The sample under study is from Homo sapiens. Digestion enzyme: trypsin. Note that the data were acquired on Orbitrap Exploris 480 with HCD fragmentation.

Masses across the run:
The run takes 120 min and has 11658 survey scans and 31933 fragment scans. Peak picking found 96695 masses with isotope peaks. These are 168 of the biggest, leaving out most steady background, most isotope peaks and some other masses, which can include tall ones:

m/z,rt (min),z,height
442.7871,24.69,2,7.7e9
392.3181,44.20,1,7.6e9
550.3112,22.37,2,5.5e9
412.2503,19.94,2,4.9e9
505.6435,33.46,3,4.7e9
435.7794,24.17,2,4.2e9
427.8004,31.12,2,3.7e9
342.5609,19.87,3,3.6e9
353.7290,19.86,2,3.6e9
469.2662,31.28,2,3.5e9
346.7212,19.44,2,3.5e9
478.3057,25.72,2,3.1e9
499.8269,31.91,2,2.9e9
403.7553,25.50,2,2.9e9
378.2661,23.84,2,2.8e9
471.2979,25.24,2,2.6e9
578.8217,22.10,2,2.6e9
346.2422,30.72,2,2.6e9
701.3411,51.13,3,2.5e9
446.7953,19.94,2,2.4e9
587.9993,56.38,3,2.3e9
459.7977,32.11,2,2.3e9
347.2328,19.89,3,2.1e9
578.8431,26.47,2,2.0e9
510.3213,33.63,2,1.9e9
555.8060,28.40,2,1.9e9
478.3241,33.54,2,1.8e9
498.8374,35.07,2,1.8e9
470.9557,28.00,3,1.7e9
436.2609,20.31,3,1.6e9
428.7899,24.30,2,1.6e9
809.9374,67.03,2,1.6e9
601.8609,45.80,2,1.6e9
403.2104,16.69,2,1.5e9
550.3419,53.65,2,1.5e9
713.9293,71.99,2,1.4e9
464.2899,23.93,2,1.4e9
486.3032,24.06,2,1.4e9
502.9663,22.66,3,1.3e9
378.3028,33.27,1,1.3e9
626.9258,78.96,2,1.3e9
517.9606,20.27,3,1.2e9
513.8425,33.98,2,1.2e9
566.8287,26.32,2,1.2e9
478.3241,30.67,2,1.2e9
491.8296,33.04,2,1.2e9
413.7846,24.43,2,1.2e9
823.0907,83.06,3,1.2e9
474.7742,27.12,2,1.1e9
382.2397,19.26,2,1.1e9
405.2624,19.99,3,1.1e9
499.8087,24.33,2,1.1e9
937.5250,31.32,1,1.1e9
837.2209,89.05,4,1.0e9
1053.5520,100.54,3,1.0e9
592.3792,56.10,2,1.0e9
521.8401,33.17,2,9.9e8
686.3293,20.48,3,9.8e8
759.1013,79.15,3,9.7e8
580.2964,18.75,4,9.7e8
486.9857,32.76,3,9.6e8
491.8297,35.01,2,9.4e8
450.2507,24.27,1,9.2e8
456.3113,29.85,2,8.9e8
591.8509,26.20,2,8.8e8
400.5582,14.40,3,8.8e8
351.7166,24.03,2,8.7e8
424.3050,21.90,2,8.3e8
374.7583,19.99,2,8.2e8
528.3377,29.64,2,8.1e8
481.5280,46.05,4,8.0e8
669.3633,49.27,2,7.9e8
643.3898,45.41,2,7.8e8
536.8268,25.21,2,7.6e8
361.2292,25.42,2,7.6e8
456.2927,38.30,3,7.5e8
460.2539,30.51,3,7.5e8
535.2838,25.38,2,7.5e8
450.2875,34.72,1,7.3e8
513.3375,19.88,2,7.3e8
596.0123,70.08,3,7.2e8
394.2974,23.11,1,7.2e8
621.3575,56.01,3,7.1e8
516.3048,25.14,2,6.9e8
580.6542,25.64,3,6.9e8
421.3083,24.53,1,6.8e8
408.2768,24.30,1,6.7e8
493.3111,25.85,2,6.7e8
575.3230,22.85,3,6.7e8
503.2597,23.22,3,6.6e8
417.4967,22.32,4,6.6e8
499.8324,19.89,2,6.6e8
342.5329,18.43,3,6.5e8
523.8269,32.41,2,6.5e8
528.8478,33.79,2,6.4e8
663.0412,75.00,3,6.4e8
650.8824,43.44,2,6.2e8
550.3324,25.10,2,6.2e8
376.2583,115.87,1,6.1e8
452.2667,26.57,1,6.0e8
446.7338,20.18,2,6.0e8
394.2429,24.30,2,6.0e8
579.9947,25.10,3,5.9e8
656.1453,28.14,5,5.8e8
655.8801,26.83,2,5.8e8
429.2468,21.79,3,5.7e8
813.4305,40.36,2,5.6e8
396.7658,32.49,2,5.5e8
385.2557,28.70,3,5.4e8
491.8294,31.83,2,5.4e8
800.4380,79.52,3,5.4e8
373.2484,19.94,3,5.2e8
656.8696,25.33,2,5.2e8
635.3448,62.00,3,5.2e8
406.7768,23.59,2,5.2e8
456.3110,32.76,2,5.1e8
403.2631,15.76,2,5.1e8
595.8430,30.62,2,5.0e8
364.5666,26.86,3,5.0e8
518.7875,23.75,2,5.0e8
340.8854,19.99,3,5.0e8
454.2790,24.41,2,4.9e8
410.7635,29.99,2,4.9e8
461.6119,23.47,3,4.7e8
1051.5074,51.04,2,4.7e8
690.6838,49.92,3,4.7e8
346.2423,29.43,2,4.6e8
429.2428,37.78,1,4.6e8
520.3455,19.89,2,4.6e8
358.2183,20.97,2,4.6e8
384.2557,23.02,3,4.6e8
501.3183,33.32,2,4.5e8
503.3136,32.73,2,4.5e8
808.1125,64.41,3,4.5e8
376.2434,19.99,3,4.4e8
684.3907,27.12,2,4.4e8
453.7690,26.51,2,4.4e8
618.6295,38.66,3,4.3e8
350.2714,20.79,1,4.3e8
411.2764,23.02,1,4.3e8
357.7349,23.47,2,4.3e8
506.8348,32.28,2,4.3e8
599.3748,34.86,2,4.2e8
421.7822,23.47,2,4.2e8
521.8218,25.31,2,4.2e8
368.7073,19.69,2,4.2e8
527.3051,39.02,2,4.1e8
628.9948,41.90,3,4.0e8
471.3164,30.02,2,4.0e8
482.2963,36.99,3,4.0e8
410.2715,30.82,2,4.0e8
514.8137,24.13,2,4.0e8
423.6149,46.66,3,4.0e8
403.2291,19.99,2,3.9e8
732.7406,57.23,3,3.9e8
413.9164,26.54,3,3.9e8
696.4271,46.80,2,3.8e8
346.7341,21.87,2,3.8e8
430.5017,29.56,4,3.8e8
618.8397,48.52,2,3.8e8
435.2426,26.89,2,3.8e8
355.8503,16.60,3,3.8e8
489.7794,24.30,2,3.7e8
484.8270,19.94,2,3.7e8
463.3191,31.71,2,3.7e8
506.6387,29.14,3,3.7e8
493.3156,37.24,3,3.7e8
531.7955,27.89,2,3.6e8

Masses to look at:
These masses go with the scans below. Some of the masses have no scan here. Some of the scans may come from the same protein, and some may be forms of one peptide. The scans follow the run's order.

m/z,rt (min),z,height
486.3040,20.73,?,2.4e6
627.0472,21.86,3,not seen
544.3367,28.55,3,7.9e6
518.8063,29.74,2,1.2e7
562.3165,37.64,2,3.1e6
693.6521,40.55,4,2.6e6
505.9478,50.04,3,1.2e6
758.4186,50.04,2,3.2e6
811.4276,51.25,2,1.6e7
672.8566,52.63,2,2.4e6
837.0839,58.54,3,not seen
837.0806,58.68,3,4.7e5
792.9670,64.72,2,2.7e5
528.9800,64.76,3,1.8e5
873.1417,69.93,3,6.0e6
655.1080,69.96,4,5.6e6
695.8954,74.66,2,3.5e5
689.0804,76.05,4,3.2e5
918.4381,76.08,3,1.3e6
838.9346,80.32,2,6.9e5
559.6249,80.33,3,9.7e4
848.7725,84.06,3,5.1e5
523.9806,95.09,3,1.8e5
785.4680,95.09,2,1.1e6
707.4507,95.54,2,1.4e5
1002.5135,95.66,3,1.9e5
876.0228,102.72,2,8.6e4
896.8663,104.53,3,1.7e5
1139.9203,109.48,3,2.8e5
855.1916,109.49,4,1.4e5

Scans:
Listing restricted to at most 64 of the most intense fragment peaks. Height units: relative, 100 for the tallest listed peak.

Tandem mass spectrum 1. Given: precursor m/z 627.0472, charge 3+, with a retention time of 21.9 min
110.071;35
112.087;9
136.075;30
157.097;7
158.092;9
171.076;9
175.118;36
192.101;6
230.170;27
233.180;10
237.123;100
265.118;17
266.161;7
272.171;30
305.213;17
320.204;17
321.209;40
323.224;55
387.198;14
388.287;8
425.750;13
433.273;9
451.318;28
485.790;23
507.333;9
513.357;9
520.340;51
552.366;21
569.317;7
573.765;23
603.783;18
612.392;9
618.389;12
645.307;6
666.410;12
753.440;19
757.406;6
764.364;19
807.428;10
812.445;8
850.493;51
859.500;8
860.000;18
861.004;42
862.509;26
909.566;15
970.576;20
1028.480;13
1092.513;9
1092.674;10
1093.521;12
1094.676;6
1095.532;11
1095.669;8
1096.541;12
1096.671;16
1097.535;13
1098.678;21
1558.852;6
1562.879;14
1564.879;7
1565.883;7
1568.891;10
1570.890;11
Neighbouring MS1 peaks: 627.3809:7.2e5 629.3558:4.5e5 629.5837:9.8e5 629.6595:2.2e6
Peaks accounted for: 175.12 y1 +R, 272.17 y2 +P, 970.58 y5 +HK[TMTpro]E, 485.79 y5++, 909.57 b3 +[TMTpro]-GK[TMTpro]D, 158.09 y1-NH3, 110.07 H immonium, 112.09 R-NH3 immonium, 305.21 intact tag
Peptide call: [TMTpro]-GK[TMTpro]DHK[TMTpro]EPR (0.90)
Protein: Adipocyte enhancer-binding protein 1 (AEBP1, Q8IUX7)

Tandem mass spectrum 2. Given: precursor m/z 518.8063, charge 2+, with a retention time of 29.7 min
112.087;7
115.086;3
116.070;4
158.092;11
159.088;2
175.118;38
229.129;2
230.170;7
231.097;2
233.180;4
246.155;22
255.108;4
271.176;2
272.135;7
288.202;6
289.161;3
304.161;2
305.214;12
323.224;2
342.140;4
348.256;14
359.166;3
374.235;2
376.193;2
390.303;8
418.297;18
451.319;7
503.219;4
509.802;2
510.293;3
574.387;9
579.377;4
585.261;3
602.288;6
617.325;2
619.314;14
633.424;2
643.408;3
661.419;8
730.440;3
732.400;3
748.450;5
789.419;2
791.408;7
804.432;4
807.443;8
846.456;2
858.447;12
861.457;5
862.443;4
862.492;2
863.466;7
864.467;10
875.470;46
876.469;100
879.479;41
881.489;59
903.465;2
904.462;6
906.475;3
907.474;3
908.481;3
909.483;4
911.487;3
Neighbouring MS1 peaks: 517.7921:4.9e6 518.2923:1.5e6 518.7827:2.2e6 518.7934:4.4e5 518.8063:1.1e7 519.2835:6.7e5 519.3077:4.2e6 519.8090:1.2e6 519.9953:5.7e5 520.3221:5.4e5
Peaks accounted for: 175.12 y1 +R, 289.16 y2 +N, 376.19 y3 +S, 619.31 y6 +VGS, 418.30 b1 +[TMTpro]-I, 574.39 b3 +VG, 661.42 b4 +S, 748.45 b5 +S, 862.49 b6 +N, 158.09 y1-NH3, 272.14 y2-NH3, 359.17 y3-NH3, 503.22 y5-NH3, 602.29 y6-NH3, 643.41 b4-H2O, 730.44 b5-H2O, 390.30 a1, 633.42 a4, 509.80 parent-H2O++, 510.29 parent-NH3++, 112.09 R-NH3 immonium, 305.21 intact tag
Peptide call: [TMTpro]-IVGSSNR (0.70)
Protein: Macrophage receptor MARCO (MARCO, Q9UEW3), if the peptide is right

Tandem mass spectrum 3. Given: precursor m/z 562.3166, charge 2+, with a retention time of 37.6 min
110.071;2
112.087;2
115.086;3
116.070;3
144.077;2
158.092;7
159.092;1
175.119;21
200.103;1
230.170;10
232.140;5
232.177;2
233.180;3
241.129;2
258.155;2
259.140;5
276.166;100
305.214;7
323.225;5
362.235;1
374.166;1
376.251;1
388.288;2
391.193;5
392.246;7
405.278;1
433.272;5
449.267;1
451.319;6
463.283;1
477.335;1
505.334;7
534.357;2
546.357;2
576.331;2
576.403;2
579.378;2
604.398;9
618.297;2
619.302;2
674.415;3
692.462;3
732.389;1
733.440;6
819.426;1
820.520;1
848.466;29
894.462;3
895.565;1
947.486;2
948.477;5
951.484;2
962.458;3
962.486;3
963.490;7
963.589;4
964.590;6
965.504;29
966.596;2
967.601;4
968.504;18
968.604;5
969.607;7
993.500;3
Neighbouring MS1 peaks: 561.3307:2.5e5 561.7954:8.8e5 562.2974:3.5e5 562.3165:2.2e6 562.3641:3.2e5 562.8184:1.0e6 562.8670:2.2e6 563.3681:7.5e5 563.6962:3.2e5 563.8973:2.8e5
Peaks accounted for: 175.12 y1 +R, 276.17 y2 +T, 391.19 y3 +D, 619.30 y5 +VQ[Deamidated], 732.39 y6 +L, 392.25 b1 +[TMTpro]-S, 505.33 b2 +L, 604.40 b3 +V, 733.44 b4 +Q[Deamidated], 848.47 b5 +D, 158.09 y1-NH3, 258.16 y2-H2O, 259.14 y2-NH3, 374.17 y3-NH3, 477.34 a2, 576.40 a3, 112.09 R-NH3 immonium, 305.21 intact tag
Peptide call: [TMTpro]-SLVQ[Deamidated]DTR (0.99)
Protein: Adipocyte enhancer-binding protein 1 (AEBP1, Q8IUX7)

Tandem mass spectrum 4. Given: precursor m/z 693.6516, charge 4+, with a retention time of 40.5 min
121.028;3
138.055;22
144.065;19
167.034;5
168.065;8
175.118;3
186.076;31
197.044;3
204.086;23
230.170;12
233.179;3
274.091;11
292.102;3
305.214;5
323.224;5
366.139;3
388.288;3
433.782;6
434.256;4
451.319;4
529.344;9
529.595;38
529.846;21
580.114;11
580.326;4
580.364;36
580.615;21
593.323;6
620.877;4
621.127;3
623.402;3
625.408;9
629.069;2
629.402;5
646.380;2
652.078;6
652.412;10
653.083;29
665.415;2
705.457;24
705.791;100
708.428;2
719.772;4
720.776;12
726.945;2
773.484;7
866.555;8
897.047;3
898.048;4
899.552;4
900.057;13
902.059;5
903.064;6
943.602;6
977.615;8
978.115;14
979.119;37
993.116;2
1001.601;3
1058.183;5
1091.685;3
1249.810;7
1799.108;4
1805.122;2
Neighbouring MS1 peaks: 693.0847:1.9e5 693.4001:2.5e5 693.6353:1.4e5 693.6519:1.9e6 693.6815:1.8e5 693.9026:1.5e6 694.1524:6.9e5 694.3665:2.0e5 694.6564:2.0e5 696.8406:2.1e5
Peaks accounted for: 451.32 y1 +K[TMTpro], 623.40 y3 +AT, 1249.81 y6 +PPK[TMTpro], 625.41 y6++, 434.26 b1 +[TMTpro]-E, 866.56 b2 +K[TMTpro], 433.78 b2++, 138.06 ox HexNAc fragment, 144.07 ox HexNAc fragment, 168.07 ox HexNAc-2H2O, 186.08 ox HexNAc-H2O, 204.09 ox HexNAc, 274.09 ox NeuAc-H2O, 292.10 ox NeuAc, 366.14 ox HexHexNAc, 529.60 Y0++++, 580.36 Y1++++, 705.79 Y0+++, 773.48 Y1+++, 1058.18 Y0++, 305.21 intact tag, 529.85 Y0++++ isotope, 580.62 Y1++++ isotope
Peptide call: [TMTpro]-EK[TMTpro]PPK[TMTpro]AT[Glycan:O-HexNAc1Hex1NeuAc1]K[TMTpro] (0.90)
Protein: Adipocyte enhancer-binding protein 1 (AEBP1, Q8IUX7)

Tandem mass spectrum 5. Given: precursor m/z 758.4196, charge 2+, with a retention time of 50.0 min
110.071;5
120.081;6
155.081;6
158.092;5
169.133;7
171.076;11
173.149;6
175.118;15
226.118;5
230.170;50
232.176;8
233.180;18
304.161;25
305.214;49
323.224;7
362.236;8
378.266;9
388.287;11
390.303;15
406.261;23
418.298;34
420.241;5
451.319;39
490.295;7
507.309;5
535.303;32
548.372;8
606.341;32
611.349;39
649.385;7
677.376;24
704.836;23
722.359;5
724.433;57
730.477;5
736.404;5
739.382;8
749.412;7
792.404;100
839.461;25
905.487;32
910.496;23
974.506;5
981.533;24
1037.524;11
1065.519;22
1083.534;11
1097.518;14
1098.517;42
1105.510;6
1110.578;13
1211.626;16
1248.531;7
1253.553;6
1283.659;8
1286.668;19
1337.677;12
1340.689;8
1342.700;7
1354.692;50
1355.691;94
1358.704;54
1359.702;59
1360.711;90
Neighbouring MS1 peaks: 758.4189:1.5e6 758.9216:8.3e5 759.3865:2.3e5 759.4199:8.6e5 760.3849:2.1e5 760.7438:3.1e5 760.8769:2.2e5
Peaks accounted for: 451.32 y1 +K[TMTpro], 611.35 y2 +C[Carbamidomethyl], 724.43 y3 +L, 839.46 y4 +D, 910.50 y5 +A, 981.53 y6 +A, 1110.58 y7 +E, 406.26 b1 +[TMTpro]-T, 535.30 b2 +E, 606.34 b3 +A, 677.38 b4 +A, 792.40 b5 +D, 905.49 b6 +L, 1065.52 b7 +C[Carbamidomethyl], 378.27 a1, 507.31 a2, 649.39 a4, 1037.52 a7, 749.41 parent-H2O++, 305.21 intact tag
Peptide call: [TMTpro]-TEAADLC[Carbamidomethyl]K[TMTpro] (0.99)
Protein: CD44 antigen (CD44, P16070)

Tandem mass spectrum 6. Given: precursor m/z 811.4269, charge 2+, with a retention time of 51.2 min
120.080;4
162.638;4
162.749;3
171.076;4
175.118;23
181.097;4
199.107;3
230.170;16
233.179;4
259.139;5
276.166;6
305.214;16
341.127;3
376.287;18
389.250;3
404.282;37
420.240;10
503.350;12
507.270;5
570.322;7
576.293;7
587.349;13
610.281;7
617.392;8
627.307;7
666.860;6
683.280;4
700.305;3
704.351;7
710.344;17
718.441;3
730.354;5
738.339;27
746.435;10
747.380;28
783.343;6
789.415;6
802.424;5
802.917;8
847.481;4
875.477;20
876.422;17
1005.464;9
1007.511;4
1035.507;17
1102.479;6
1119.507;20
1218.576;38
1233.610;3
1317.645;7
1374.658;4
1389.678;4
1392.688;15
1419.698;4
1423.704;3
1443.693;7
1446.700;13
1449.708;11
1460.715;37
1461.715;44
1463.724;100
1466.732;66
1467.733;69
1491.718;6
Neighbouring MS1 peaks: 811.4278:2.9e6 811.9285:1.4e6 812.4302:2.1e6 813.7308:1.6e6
Peaks accounted for: 175.12 y1 +R, 276.17 y2 +T, 389.25 y3 +I, 587.35 y5 +PT, 747.38 y6 +C[Carbamidomethyl], 876.42 y7 +E, 1005.46 y8 +E, 1119.51 y9 +N, 1218.58 y10 +V, 404.28 b1 +[TMTpro]-V, 503.35 b2 +V, 617.39 b3 +N, 746.44 b4 +E, 875.48 b5 +E, 1035.51 b6 +C[Carbamidomethyl], 1233.61 b8 +PT, 259.14 y2-NH3, 570.32 y5-NH3, 730.35 y6-NH3, 1102.48 y9-NH3, 376.29 a1, 718.44 a4, 847.48 a5, 1007.51 a6, 802.42 parent-H2O++, 802.92 parent-NH3++, 305.21 intact tag
Peptide call: [TMTpro]-VVNEEC[Carbamidomethyl]PTITR (0.99)
Protein: Adipocyte enhancer-binding protein 1 (AEBP1, Q8IUX7)

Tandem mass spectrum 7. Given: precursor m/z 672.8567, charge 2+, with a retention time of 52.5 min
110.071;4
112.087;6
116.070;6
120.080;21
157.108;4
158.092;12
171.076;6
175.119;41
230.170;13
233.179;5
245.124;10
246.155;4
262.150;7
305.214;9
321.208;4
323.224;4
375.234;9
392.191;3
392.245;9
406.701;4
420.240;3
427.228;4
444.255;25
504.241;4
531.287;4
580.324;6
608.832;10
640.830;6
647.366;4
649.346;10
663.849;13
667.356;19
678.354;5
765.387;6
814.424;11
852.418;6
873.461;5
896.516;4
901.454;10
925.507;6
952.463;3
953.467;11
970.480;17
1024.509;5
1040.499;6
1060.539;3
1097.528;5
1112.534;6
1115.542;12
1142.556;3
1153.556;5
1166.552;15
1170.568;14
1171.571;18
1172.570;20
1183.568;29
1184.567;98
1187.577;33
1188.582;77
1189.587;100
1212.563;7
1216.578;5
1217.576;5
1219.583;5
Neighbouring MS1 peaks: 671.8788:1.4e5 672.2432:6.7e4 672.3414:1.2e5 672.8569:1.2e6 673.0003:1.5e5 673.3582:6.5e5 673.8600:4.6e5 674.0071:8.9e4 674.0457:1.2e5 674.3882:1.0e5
Peaks accounted for: 175.12 y1 +R, 262.15 y2 +S, 375.23 y3 +L, 953.47 y8, 392.25 b1 +[TMTpro]-S, 970.48 b6, 157.11 y1-H2O, 158.09 y1-NH3, 245.12 y2-NH3, 444.26 y4-H2O, 531.29 y5-H2O, 952.46 b6-H2O, 663.85 parent-H2O++, 112.09 R-NH3 immonium, 120.08 F immonium, 305.21 intact tag
Peptide call: [TMTpro]-SFQQ[Deamidated]SSLSR (0.55); or [TMTpro]-SFQ[Deamidated]QSSLSR (0.45)
Protein: Matrin-3 (MATR3, P43243)

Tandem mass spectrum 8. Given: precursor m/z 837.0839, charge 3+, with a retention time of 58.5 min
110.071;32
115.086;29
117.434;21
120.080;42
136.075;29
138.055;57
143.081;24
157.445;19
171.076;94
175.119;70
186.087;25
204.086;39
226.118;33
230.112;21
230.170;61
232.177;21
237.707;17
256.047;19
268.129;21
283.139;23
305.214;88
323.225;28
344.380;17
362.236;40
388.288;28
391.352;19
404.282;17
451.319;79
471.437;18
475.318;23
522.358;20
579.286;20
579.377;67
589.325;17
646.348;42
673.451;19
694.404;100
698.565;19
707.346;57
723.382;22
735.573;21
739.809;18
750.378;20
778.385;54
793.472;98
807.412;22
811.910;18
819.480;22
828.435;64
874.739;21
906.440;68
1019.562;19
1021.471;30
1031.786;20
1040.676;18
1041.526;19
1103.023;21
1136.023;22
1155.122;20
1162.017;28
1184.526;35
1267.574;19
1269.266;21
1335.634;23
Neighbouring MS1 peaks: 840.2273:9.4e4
Peaks accounted for: 451.32 y1 +K[TMTpro], 522.36 y2 +A, 579.38 y3 +G, 694.40 y4 +N[Deamidated], 793.47 y5 +V, 362.24 b1 +[TMTpro]-G, 579.29 b3 +GC[Carbamidomethyl], 707.35 b4 +Q, 778.39 b5 +A, 906.44 b6 +Q, 1021.47 b7 +D, 1184.53 b8 +Y, 1267.57 b9-H2O, 136.08 Y immonium, 305.21 intact tag
Peptide call: [TMTpro]-GGC[Carbamidomethyl]QAQDYTGGM[Oxidation]GIVN[Deamidated]GAK[TMTpro] (0.90)
Protein: Adipocyte enhancer-binding protein 1 (AEBP1, Q8IUX7)

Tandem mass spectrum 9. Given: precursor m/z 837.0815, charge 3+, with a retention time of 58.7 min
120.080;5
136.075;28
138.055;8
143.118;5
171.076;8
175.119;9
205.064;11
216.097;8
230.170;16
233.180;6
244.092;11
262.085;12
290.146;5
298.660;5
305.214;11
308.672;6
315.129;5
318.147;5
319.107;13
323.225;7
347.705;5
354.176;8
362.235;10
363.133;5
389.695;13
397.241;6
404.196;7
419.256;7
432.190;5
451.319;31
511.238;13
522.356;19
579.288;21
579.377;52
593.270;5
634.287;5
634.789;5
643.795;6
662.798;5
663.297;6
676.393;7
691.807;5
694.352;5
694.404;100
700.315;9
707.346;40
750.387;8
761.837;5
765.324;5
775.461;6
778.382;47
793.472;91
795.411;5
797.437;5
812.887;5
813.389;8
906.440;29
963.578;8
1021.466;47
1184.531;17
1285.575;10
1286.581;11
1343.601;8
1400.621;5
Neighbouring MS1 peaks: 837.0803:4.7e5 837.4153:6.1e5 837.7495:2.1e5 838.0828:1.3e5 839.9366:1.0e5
The same precursor as scan 8 and at about the same time. The peaks in common include scan 8's b6, b7, b8, y1, y2, y3, y4 and y5.
Peaks accounted for: 451.32 y1 +K[TMTpro], 522.36 y2 +A, 579.38 y3 +G, 694.40 y4 +N[Deamidated], 347.71 y4++, 793.47 y5 +V, 397.24 y5++, 963.58 y7 +GI, 362.24 b1 +[TMTpro]-G, 419.26 b2 +G, 579.29 b3 +C[Carbamidomethyl], 707.35 b4 +Q, 778.38 b5 +A, 906.44 b6 +Q, 1021.47 b7 +D, 1184.53 b8 +Y, 1285.58 b9 +T, 676.39 y4-H2O, 750.39 a5, 205.06 internal GM[Oxidation], 216.10 internal TGG, 244.09 internal QD, 262.09 internal GGM[Oxidation], 315.13 internal AQD, 318.15 internal M[Oxidation]GI, 319.11 internal GGM[Oxidation]G, 363.13 internal TGGM[Oxidation], 136.08 Y immonium, 305.21 intact tag, 1286.58 b9 isotope
Peptide call: [TMTpro]-GGC[Carbamidomethyl]QAQDYTGGM[Oxidation]GIVN[Deamidated]GAK[TMTpro] (0.99)
Protein: Adipocyte enhancer-binding protein 1 (AEBP1, Q8IUX7)

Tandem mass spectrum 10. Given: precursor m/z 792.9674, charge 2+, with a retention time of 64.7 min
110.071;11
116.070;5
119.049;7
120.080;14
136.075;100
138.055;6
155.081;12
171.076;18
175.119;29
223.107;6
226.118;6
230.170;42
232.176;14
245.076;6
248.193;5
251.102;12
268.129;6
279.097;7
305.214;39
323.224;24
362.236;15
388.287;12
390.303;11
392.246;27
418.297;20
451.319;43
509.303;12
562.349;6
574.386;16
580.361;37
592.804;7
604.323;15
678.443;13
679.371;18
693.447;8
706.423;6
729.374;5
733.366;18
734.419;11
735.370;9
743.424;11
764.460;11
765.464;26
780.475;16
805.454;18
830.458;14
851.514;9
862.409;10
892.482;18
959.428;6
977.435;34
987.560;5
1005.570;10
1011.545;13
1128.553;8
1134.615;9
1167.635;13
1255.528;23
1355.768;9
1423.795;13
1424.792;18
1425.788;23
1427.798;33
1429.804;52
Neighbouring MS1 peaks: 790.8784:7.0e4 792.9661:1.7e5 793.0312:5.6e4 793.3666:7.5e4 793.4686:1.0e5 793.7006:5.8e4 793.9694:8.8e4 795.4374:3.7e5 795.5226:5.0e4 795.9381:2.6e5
Peaks accounted for: 451.32 y1 +K[TMTpro], 580.36 y2 +Q[Deamidated], 693.45 y3 +I, 780.48 y4 +S, 851.51 y5 +A, 1011.55 y6 +C[Carbamidomethyl], 1167.64 y7 +R, 418.30 b1 +[TMTpro]-L, 734.42 b3 +RC[Carbamidomethyl], 805.45 b4 +A, 892.48 b5 +S, 1005.57 b6 +I, 1134.62 b7 +Q[Deamidated], 562.35 y2-H2O, 987.56 b6-H2O, 390.30 a1, 706.42 a3, 305.21 intact tag
Peptide call: [TMTpro]-LRC[Carbamidomethyl]ASIQ[Deamidated]K[TMTpro] (0.90)
Protein: Albumin (ALB, P02769, Bos taurus), a common contaminant

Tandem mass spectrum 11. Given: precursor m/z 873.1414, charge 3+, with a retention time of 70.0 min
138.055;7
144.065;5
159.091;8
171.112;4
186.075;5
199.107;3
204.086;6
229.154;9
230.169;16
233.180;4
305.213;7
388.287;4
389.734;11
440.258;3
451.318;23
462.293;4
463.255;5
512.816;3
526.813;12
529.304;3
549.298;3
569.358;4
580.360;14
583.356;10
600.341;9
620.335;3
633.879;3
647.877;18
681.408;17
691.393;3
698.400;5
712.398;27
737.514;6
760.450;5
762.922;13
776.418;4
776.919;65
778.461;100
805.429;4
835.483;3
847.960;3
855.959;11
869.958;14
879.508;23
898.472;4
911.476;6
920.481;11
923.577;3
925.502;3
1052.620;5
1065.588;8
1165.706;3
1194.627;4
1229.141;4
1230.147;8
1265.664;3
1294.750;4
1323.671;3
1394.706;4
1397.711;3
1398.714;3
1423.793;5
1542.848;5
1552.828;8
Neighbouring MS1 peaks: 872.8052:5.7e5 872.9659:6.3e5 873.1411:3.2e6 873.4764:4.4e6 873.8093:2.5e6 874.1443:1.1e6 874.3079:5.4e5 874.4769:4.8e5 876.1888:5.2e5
Peaks accounted for: 451.32 y1 +K[TMTpro], 580.36 y2 +E, 681.41 y3 +T, 778.46 y4 +P, 389.73 y4++, 879.51 y5 +T, 440.26 y5++, 1065.59 y6 +W, 1194.63 y7 +E, 1323.67 y8 +E, 737.51 b1 +[TMTpro]-K[TMTpro], 923.58 b3 +GE, 462.29 b3++, 1052.62 b4 +E, 526.81 b4++, 1165.71 b5 +L, 583.36 b5++, 1294.75 b6 +E, 647.88 b6++, 1423.79 b7 +E, 712.40 b7++, 1552.83 b8 +E, 776.92 b8++, 869.96 b9++ +W, 920.48 b10++ +T, 760.45 y4-H2O, 911.48 b10-H2O++, 171.11 internal TP-CO, 199.11 internal TP, 159.09 W immonium, 305.21 intact tag
Peptide call: [TMTpro]-K[TMTpro]GEELEEEWTPTEK[TMTpro] (0.99)
Protein: Adipocyte enhancer-binding protein 1 (AEBP1, Q8IUX7)

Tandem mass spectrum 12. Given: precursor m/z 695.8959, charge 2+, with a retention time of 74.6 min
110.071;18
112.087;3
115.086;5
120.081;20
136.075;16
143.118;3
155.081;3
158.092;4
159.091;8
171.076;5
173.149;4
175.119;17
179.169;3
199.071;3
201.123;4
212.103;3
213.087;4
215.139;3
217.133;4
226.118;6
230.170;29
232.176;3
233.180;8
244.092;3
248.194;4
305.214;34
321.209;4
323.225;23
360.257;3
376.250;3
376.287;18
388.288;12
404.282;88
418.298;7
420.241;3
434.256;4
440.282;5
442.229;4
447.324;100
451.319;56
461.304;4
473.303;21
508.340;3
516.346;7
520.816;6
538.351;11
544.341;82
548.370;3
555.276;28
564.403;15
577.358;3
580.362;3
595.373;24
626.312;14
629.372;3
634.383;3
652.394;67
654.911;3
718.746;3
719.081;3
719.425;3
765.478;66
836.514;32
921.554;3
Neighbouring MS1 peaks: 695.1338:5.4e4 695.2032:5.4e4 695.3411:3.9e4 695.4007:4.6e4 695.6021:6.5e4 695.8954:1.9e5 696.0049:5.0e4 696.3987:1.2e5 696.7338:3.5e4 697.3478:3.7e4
Peaks accounted for: 451.32 y1 +K[TMTpro], 538.35 y2 +S, 595.37 y3 +G, 652.39 y4 +G, 765.48 y5 +L, 836.51 y6 +A, 404.28 b1 +[TMTpro]-V, 555.28 b2 +C[Trioxidation], 626.31 b3 +A, 577.36 y3-H2O, 634.38 y4-H2O, 376.29 a1, 305.21 intact tag
Peptide call: [TMTpro]-VC[Trioxidation]ALGGSK[TMTpro] (0.90)
Protein: WD repeat-containing protein 1 (WDR1, O75083)

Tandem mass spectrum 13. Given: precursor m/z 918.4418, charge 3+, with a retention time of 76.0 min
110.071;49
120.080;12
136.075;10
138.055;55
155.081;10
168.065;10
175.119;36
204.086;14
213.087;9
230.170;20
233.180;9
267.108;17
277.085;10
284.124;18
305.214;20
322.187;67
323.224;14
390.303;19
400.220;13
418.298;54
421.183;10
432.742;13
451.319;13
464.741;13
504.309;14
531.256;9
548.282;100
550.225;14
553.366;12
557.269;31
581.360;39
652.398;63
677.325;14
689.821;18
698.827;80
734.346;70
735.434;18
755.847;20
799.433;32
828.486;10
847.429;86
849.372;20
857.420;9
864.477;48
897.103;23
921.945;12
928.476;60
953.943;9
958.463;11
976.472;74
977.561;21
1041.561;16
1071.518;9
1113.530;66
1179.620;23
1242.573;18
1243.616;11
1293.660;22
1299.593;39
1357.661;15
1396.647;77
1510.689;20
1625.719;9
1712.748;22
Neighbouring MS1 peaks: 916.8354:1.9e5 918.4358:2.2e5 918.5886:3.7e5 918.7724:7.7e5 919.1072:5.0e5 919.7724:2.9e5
Peaks accounted for: 175.12 y1 +R, 322.19 y2 +F, 548.28 y4 +PE, 677.33 y5 +E, 734.35 y6 +G, 847.43 y7 +L, 976.47 y8 +E, 1113.53 y9 +H, 557.27 y9++, 1242.57 y10 +E, 1299.59 y11 +G, 1396.65 y12 +P, 698.83 y12++, 1510.69 y13 +N, 755.85 y13++, 1625.72 y14 +D, 1712.75 y15 +S, 418.30 b1 +[TMTpro]-I, 581.36 b2 +Y, 652.40 b3 +A, 799.43 b4 +M[Oxidation], 928.48 b5 +E, 1041.56 b6 +I, 1243.62 b8 +SD, 1357.66 b9 +N, 953.94 b14++, 531.26 y4-NH3, 958.46 y8-H2O, 689.82 y12-H2O++, 735.43 b4-CH4SO, 864.48 b5-CH4SO, 977.56 b6-CH4SO, 1179.62 b8-CH4SO, 1293.66 b9-CH4SO, 390.30 a1, 553.37 a2, 897.10 parent-CH4SO+++, 155.08 internal PG, 267.11 internal EH, 277.09 internal M[Oxidation]E, 284.12 internal PGE, 421.18 internal PGEH, 550.23 internal PGEHE, 110.07 H immonium, 120.08 F immonium, 136.08 Y immonium, 305.21 intact tag
Peptide call: [TMTpro]-IYAM[Oxidation]EISDNPGEHELGEPEFR (0.99)
Protein: Adipocyte enhancer-binding protein 1 (AEBP1, Q8IUX7)

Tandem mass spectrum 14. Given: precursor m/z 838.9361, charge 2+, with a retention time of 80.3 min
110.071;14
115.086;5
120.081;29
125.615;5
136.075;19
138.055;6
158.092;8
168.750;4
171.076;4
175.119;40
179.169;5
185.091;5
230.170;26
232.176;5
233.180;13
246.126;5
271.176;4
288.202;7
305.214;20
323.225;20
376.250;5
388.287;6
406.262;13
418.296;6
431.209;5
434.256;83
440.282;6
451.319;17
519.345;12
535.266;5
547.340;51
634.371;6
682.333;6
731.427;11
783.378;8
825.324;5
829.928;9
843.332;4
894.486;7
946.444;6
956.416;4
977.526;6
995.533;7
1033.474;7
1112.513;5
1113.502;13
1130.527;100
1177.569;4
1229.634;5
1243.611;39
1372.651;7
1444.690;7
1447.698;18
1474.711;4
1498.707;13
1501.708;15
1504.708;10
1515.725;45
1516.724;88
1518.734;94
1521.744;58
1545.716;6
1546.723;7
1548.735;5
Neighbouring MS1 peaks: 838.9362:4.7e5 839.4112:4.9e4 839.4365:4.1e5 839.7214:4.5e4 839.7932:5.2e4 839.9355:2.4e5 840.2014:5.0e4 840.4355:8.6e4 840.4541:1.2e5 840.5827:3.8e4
Peaks accounted for: 175.12 y1 +R, 288.20 y2 +I, 535.27 y4 +SC[Carbamidomethyl], 682.33 y5 +F, 783.38 y6 +T, 946.44 y7 +Y, 1033.47 y8 +S, 1130.53 y9 +P, 1243.61 y10 +I, 434.26 b1 +[TMTpro]-E, 547.34 b2 +I, 731.43 b4 +PS, 894.49 b5 +Y, 995.53 b6 +T, 1229.63 b8 +FS, 158.09 y1-NH3, 271.18 y2-NH3, 431.21 y3-NH3, 1112.51 y9-H2O, 1113.50 y9-NH3, 977.53 b6-H2O, 406.26 a1, 519.35 a2, 829.93 parent-H2O++, 185.09 internal PS, 120.08 F immonium, 136.08 Y immonium, 305.21 intact tag
Peptide call: [TMTpro]-EIPSYTFSC[Carbamidomethyl]IR (0.99)
Protein: Extracellular matrix protein 2 (ECM2, O94769)

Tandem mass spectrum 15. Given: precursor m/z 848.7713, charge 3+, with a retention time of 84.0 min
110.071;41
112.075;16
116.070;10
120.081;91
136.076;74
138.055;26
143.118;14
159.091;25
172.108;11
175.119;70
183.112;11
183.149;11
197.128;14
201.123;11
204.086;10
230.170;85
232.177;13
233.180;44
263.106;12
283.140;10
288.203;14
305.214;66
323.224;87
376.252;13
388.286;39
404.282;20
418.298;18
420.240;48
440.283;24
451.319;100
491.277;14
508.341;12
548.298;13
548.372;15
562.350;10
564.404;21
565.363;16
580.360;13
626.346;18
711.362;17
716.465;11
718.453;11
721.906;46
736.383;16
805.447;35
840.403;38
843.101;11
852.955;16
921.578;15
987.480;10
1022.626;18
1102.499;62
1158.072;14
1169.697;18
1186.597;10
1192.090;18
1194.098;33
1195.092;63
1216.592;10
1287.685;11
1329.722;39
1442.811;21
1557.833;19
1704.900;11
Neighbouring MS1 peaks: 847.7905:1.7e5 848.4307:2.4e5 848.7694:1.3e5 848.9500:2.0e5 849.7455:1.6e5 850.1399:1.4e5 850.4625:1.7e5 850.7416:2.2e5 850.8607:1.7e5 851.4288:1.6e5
Peaks accounted for: 175.12 y1 +R, 921.58 y5, 1022.63 y6 +T, 1169.70 y7 +F, 1329.72 y8 +C[Carbamidomethyl], 1442.81 y9 +I, 721.91 y9++, 1557.83 y10 +D, 1704.90 y11 +F, 852.96 y11++, 420.24 b1 +[TMTpro]-D, 491.28 b2 +A, 548.30 b3 +G, 711.36 b4 +Y, 840.40 b5 +E, 987.48 b6 +F, 1102.50 b7 +D, 718.45 y3-NH3, 843.10 parent-NH3+++, 120.08 F immonium, 136.08 Y immonium, 305.21 intact tag
Peptide call: [TMTpro]-DAGYEFDIC[Carbamidomethyl]FTSVQK[TMTpro]R (0.99)
Protein: Phosphoglycerate mutase 1 (PGAM1, P18669)

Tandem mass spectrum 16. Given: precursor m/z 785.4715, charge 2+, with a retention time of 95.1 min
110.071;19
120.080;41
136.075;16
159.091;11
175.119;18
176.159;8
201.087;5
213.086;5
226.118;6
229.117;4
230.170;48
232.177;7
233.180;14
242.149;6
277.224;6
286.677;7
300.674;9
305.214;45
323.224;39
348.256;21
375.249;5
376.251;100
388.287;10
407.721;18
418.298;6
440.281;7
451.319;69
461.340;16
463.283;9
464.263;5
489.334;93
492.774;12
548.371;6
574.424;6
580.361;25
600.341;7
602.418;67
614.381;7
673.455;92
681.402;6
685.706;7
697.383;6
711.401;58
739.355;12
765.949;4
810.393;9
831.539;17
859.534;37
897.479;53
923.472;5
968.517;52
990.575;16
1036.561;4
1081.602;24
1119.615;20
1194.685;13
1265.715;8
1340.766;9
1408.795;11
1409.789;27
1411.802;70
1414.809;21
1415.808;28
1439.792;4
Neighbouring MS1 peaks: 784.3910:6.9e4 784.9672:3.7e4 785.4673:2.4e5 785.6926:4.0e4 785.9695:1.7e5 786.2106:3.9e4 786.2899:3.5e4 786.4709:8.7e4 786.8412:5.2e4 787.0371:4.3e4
Peaks accounted for: 451.32 y1 +K[TMTpro], 580.36 y2 +E, 711.40 y3 +M, 897.48 y4 +W, 968.52 y5 +A, 1081.60 y6 +I, 1194.69 y7 +I, 376.25 b1 +[TMTpro]-A, 489.33 b2 +I, 602.42 b3 +I, 673.46 b4 +A, 859.53 b5 +W, 990.58 b6 +M, 1119.62 b7 +E, 348.26 a1, 461.34 a2, 574.42 a3, 831.54 a5, 159.09 W immonium, 305.21 intact tag
Peptide call: [TMTpro]-AIIAWMEK[TMTpro] (0.99)
Protein: Adipocyte enhancer-binding protein 1 (AEBP1, Q8IUX7)

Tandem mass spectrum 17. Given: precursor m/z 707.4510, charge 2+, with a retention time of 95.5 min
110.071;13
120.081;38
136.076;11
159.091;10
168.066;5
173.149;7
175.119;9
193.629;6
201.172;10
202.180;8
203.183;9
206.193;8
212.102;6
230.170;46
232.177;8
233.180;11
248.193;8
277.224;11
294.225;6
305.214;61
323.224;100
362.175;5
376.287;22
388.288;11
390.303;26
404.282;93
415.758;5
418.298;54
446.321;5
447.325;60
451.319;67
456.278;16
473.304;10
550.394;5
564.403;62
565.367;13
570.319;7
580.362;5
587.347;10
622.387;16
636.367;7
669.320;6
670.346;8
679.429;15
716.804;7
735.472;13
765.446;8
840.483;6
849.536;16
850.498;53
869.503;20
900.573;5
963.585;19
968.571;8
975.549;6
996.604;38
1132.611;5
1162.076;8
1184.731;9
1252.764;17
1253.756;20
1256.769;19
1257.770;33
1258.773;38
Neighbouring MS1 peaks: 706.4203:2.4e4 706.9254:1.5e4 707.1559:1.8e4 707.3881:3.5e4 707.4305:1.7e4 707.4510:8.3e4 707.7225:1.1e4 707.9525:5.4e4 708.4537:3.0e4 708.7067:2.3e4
Peaks accounted for: 451.32 y1 +K[TMTpro], 564.40 y2 +I, 679.43 y3 +D, 849.54 y5 +GL, 996.60 y6 +F, 418.30 b1 +[TMTpro]-I, 565.37 b2 +F, 622.39 b3 +G, 735.47 b4 +L, 850.50 b5 +D, 963.59 b6 +I, 390.30 a1, 120.08 F immonium, 305.21 intact tag
Peptide call: [TMTpro]-IFGLDIK[TMTpro] (0.85); or [TMTpro]-IFGLDLK[TMTpro] (0.10)
Protein: Mitochondrial amidoxime reducing component 2 (MTARC2, Q969Z3) (or a close relative)

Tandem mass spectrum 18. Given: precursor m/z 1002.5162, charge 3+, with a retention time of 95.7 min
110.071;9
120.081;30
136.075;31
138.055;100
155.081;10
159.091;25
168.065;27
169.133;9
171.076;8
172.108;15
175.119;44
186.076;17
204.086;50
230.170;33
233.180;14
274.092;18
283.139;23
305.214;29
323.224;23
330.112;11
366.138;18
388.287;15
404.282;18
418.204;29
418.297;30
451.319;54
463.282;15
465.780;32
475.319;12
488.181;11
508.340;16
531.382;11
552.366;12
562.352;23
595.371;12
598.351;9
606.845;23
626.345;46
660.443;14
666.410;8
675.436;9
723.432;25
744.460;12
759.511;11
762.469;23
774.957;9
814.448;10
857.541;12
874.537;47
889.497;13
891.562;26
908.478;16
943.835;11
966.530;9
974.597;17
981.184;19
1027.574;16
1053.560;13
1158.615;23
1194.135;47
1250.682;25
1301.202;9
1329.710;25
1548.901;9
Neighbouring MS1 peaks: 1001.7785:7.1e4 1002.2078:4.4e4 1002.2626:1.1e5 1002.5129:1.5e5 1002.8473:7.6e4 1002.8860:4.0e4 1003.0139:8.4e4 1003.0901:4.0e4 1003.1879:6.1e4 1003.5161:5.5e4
Peaks accounted for: 175.12 y1 +R, 418.20 y3 +QD, 1548.90 y10, 774.96 y10++, 1027.57 y14++, 1158.62 y16++ +FD, 1194.14 y17++ +A, 1250.68 y18++ +L, 1301.20 y19++ +T, 1329.71 y20++ +G, 330.11 b3-H2O, 488.18 b5-H2O, 981.18 parent-CH4SO+++, 120.08 F immonium, 136.08 Y immonium, 305.21 intact tag
Peptide call: [Acetyl]-ASM[Oxidation]GTLAFDEYGRPFLIIK[TMTpro]DQDR (0.90)
Protein: T-complex protein 1 subunit epsilon (CCT5, P48643)

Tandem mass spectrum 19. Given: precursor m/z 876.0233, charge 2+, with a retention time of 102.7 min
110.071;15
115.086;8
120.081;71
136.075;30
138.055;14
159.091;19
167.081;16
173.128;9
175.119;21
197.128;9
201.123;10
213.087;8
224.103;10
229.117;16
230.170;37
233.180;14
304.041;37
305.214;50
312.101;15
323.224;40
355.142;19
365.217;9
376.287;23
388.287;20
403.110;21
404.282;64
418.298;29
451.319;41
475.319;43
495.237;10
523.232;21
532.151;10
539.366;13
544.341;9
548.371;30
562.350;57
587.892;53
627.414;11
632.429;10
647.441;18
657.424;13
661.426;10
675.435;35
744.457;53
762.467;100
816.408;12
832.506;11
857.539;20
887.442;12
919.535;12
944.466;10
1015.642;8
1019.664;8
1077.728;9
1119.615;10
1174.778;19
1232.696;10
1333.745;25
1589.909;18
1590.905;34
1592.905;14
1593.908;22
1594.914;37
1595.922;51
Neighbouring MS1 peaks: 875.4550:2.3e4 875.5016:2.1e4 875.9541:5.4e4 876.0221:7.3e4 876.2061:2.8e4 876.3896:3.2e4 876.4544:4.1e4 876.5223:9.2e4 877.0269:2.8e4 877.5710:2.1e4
Peaks accounted for: 175.12 y1 +R, 919.54 y7, 1119.62 y9 +AE, 1232.70 y10 +L, 1333.75 y11 +T, 418.30 b1 +[TMTpro]-L, 632.43 b3 +TL, 832.51 b5 +AE, 136.08 Y immonium, 305.21 intact tag
Peptide call: [TMTpro]-LTLAELNQILYR (0.90)
Protein: Glycogen debranching enzyme (AGL, P35573)

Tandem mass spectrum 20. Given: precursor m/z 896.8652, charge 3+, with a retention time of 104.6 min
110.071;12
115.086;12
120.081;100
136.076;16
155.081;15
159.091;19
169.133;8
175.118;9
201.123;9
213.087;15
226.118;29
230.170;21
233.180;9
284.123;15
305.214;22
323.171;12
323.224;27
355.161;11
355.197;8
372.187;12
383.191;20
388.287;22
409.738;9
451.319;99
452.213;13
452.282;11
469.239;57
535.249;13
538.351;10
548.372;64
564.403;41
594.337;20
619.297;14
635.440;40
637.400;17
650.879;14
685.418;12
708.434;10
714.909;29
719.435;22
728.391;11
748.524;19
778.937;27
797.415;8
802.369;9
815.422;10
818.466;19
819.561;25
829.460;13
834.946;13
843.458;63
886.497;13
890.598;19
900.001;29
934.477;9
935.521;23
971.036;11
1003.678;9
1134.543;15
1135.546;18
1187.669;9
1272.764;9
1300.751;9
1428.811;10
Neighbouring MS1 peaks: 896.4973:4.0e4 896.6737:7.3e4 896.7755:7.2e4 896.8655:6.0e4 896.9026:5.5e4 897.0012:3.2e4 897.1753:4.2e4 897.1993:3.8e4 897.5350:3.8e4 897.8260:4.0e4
Peaks accounted for: 451.32 y1 +K[TMTpro], 564.40 y2 +L, 635.44 y3 +A, 748.52 y4 +L, 819.56 y5 +A, 890.60 y6 +A, 1003.68 y7 +L, 818.47 b4, 409.74 b4++, 1187.67 b8, 594.34 b8++, 1300.75 b9 +L, 650.88 b9++, 1428.81 b10 +Q, 714.91 b10++, 778.94 b11++ +Q, 843.46 b12++ +E, 900.00 b13++ +L, 935.52 b14++ +A, 971.04 b15++ +A, 834.95 b12-NH3++, 1272.76 a9, 305.21 intact tag
Peptide call: [TMTpro]-RLEDQLAGLQQELAALALK[TMTpro] (0.99)
Protein: SUN domain-containing protein 2 (SUN2, Q9UH99)

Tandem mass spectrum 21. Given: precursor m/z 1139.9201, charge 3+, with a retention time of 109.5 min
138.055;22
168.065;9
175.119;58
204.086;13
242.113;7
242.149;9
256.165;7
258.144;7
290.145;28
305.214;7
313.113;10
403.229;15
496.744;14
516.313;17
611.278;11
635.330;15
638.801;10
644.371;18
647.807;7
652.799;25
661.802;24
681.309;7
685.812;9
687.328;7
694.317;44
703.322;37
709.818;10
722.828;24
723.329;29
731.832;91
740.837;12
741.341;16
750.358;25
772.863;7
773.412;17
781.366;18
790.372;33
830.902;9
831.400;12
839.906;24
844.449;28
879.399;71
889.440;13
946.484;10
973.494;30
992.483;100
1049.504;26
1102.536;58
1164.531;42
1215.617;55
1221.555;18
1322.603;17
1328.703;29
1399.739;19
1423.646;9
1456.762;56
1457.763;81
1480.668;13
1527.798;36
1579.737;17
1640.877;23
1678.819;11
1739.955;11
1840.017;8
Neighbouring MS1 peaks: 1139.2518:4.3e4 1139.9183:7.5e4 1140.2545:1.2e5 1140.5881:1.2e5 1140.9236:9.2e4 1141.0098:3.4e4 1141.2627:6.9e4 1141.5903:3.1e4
Peaks accounted for: 175.12 y1 +R, 290.15 y2 +D, 403.23 y3 +L, 516.31 y4 +L, 644.37 y5 +Q, 773.41 y6 +E, 844.45 y7 +A, 973.49 y8 +E, 1102.54 y9 +E, 1215.62 y10 +L, 1328.70 y11 +L, 1399.74 y12 +A, 1456.76 y13 +G, 1527.80 y14 +A, 1640.88 y15 +L, 1739.96 y16 +V, 635.33 b3 +[TMTpro]-SQD, 750.36 b4 +D, 879.40 b5 +E, 992.48 b6 +I, 1049.50 b7 +G, 1164.53 b8 +D, 1221.56 b9 +G, 1322.60 b10 +T, 1423.65 b11 +T, 1480.67 b12 +G, 1579.74 b13 +V, 1678.82 b14 +V, 242.15 internal QL, 256.17 internal GVV, 258.14 internal TGV, 305.21 intact tag, 1457.76 y13 isotope
Peptide call: [TMTpro]-SQDDEIGDGTTGVVVLAGALLEEAEQLLDR (0.99)
Protein: T-complex protein 1 subunit epsilon (CCT5, P48643)

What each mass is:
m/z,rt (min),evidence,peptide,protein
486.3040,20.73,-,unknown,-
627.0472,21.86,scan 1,[TMTpro]-GK[TMTpro]DHK[TMTpro]EPR,AEBP1
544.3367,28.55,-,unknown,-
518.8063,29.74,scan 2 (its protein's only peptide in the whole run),[TMTpro]-IVGSSNR (uncertain),"MARCO, if the peptide is right (rests on one peptide)"
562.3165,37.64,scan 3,[TMTpro]-SLVQ[Deamidated]DTR,AEBP1
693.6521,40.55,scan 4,[TMTpro]-EK[TMTpro]PPK[TMTpro]AT[Glycan:O-HexNAc1Hex1NeuAc1]K[TMTpro],AEBP1
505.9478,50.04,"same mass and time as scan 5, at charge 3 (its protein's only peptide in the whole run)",[TMTpro]-TEAADLC[Carbamidomethyl]K[TMTpro],CD44 (rests on one peptide)
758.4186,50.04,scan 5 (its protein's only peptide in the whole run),[TMTpro]-TEAADLC[Carbamidomethyl]K[TMTpro],CD44 (rests on one peptide)
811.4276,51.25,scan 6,[TMTpro]-VVNEEC[Carbamidomethyl]PTITR,AEBP1
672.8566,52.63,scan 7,[TMTpro]-SFQQ[Deamidated]SSLSR (site uncertain),MATR3
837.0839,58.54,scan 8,[TMTpro]-GGC[Carbamidomethyl]QAQDYTGGM[Oxidation]GIVN[Deamidated]GAK[TMTpro],AEBP1
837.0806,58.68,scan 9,[TMTpro]-GGC[Carbamidomethyl]QAQDYTGGM[Oxidation]GIVN[Deamidated]GAK[TMTpro],AEBP1
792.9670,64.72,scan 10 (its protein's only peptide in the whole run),[TMTpro]-LRC[Carbamidomethyl]ASIQ[Deamidated]K[TMTpro],"ALB of Bos taurus, a contaminant (rests on one peptide)"
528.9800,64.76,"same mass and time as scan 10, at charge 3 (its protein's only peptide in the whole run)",[TMTpro]-LRC[Carbamidomethyl]ASIQ[Deamidated]K[TMTpro],"ALB of Bos taurus, a contaminant (rests on one peptide)"
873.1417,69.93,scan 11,[TMTpro]-K[TMTpro]GEELEEEWTPTEK[TMTpro],AEBP1
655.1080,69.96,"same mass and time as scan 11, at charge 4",[TMTpro]-K[TMTpro]GEELEEEWTPTEK[TMTpro],AEBP1
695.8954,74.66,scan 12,[TMTpro]-VC[Trioxidation]ALGGSK[TMTpro],WDR1
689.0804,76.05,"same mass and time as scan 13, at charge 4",[TMTpro]-IYAM[Oxidation]EISDNPGEHELGEPEFR,AEBP1
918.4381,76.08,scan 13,[TMTpro]-IYAM[Oxidation]EISDNPGEHELGEPEFR,AEBP1
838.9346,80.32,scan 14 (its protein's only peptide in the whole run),[TMTpro]-EIPSYTFSC[Carbamidomethyl]IR,ECM2 (rests on one peptide)
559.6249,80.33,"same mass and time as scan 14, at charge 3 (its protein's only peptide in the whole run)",[TMTpro]-EIPSYTFSC[Carbamidomethyl]IR,ECM2 (rests on one peptide)
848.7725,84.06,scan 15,[TMTpro]-DAGYEFDIC[Carbamidomethyl]FTSVQK[TMTpro]R,PGAM1
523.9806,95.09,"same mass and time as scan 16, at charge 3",[TMTpro]-AIIAWMEK[TMTpro],AEBP1
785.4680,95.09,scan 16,[TMTpro]-AIIAWMEK[TMTpro],AEBP1
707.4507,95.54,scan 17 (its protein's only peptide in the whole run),[TMTpro]-IFGLDIK[TMTpro],MTARC2 (or a close relative) (rests on one peptide)
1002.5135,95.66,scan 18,[Acetyl]-ASM[Oxidation]GTLAFDEYGRPFLIIK[TMTpro]DQDR,CCT5
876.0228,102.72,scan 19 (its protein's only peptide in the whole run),[TMTpro]-LTLAELNQILYR,AGL (rests on one peptide)
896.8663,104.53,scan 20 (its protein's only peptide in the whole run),[TMTpro]-RLEDQLAGLQQELAALALK[TMTpro],SUN2 (rests on one peptide)
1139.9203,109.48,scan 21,[TMTpro]-SQDDEIGDGTTGVVVLAGALLEEAEQLLDR,CCT5
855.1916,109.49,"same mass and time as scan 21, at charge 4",[TMTpro]-SQDDEIGDGTTGVVVLAGALLEEAEQLLDR,CCT5

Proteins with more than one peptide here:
- Scans 1, 3, 4, 6, 8, 9, 11, 13 and 16: 8 peptides of Adipocyte enhancer-binding protein 1 (AEBP1, Q8IUX7). These scans cover residues 122-129, 361-382, 576-586, 599-619, 655-661, 746-753 and 832-850 of its 1158 residues.
- Scans 18 and 21: 2 peptides of T-complex protein 1 subunit epsilon (CCT5, P48643). These scans cover residues 2-24 and 97-126 of its 541 residues.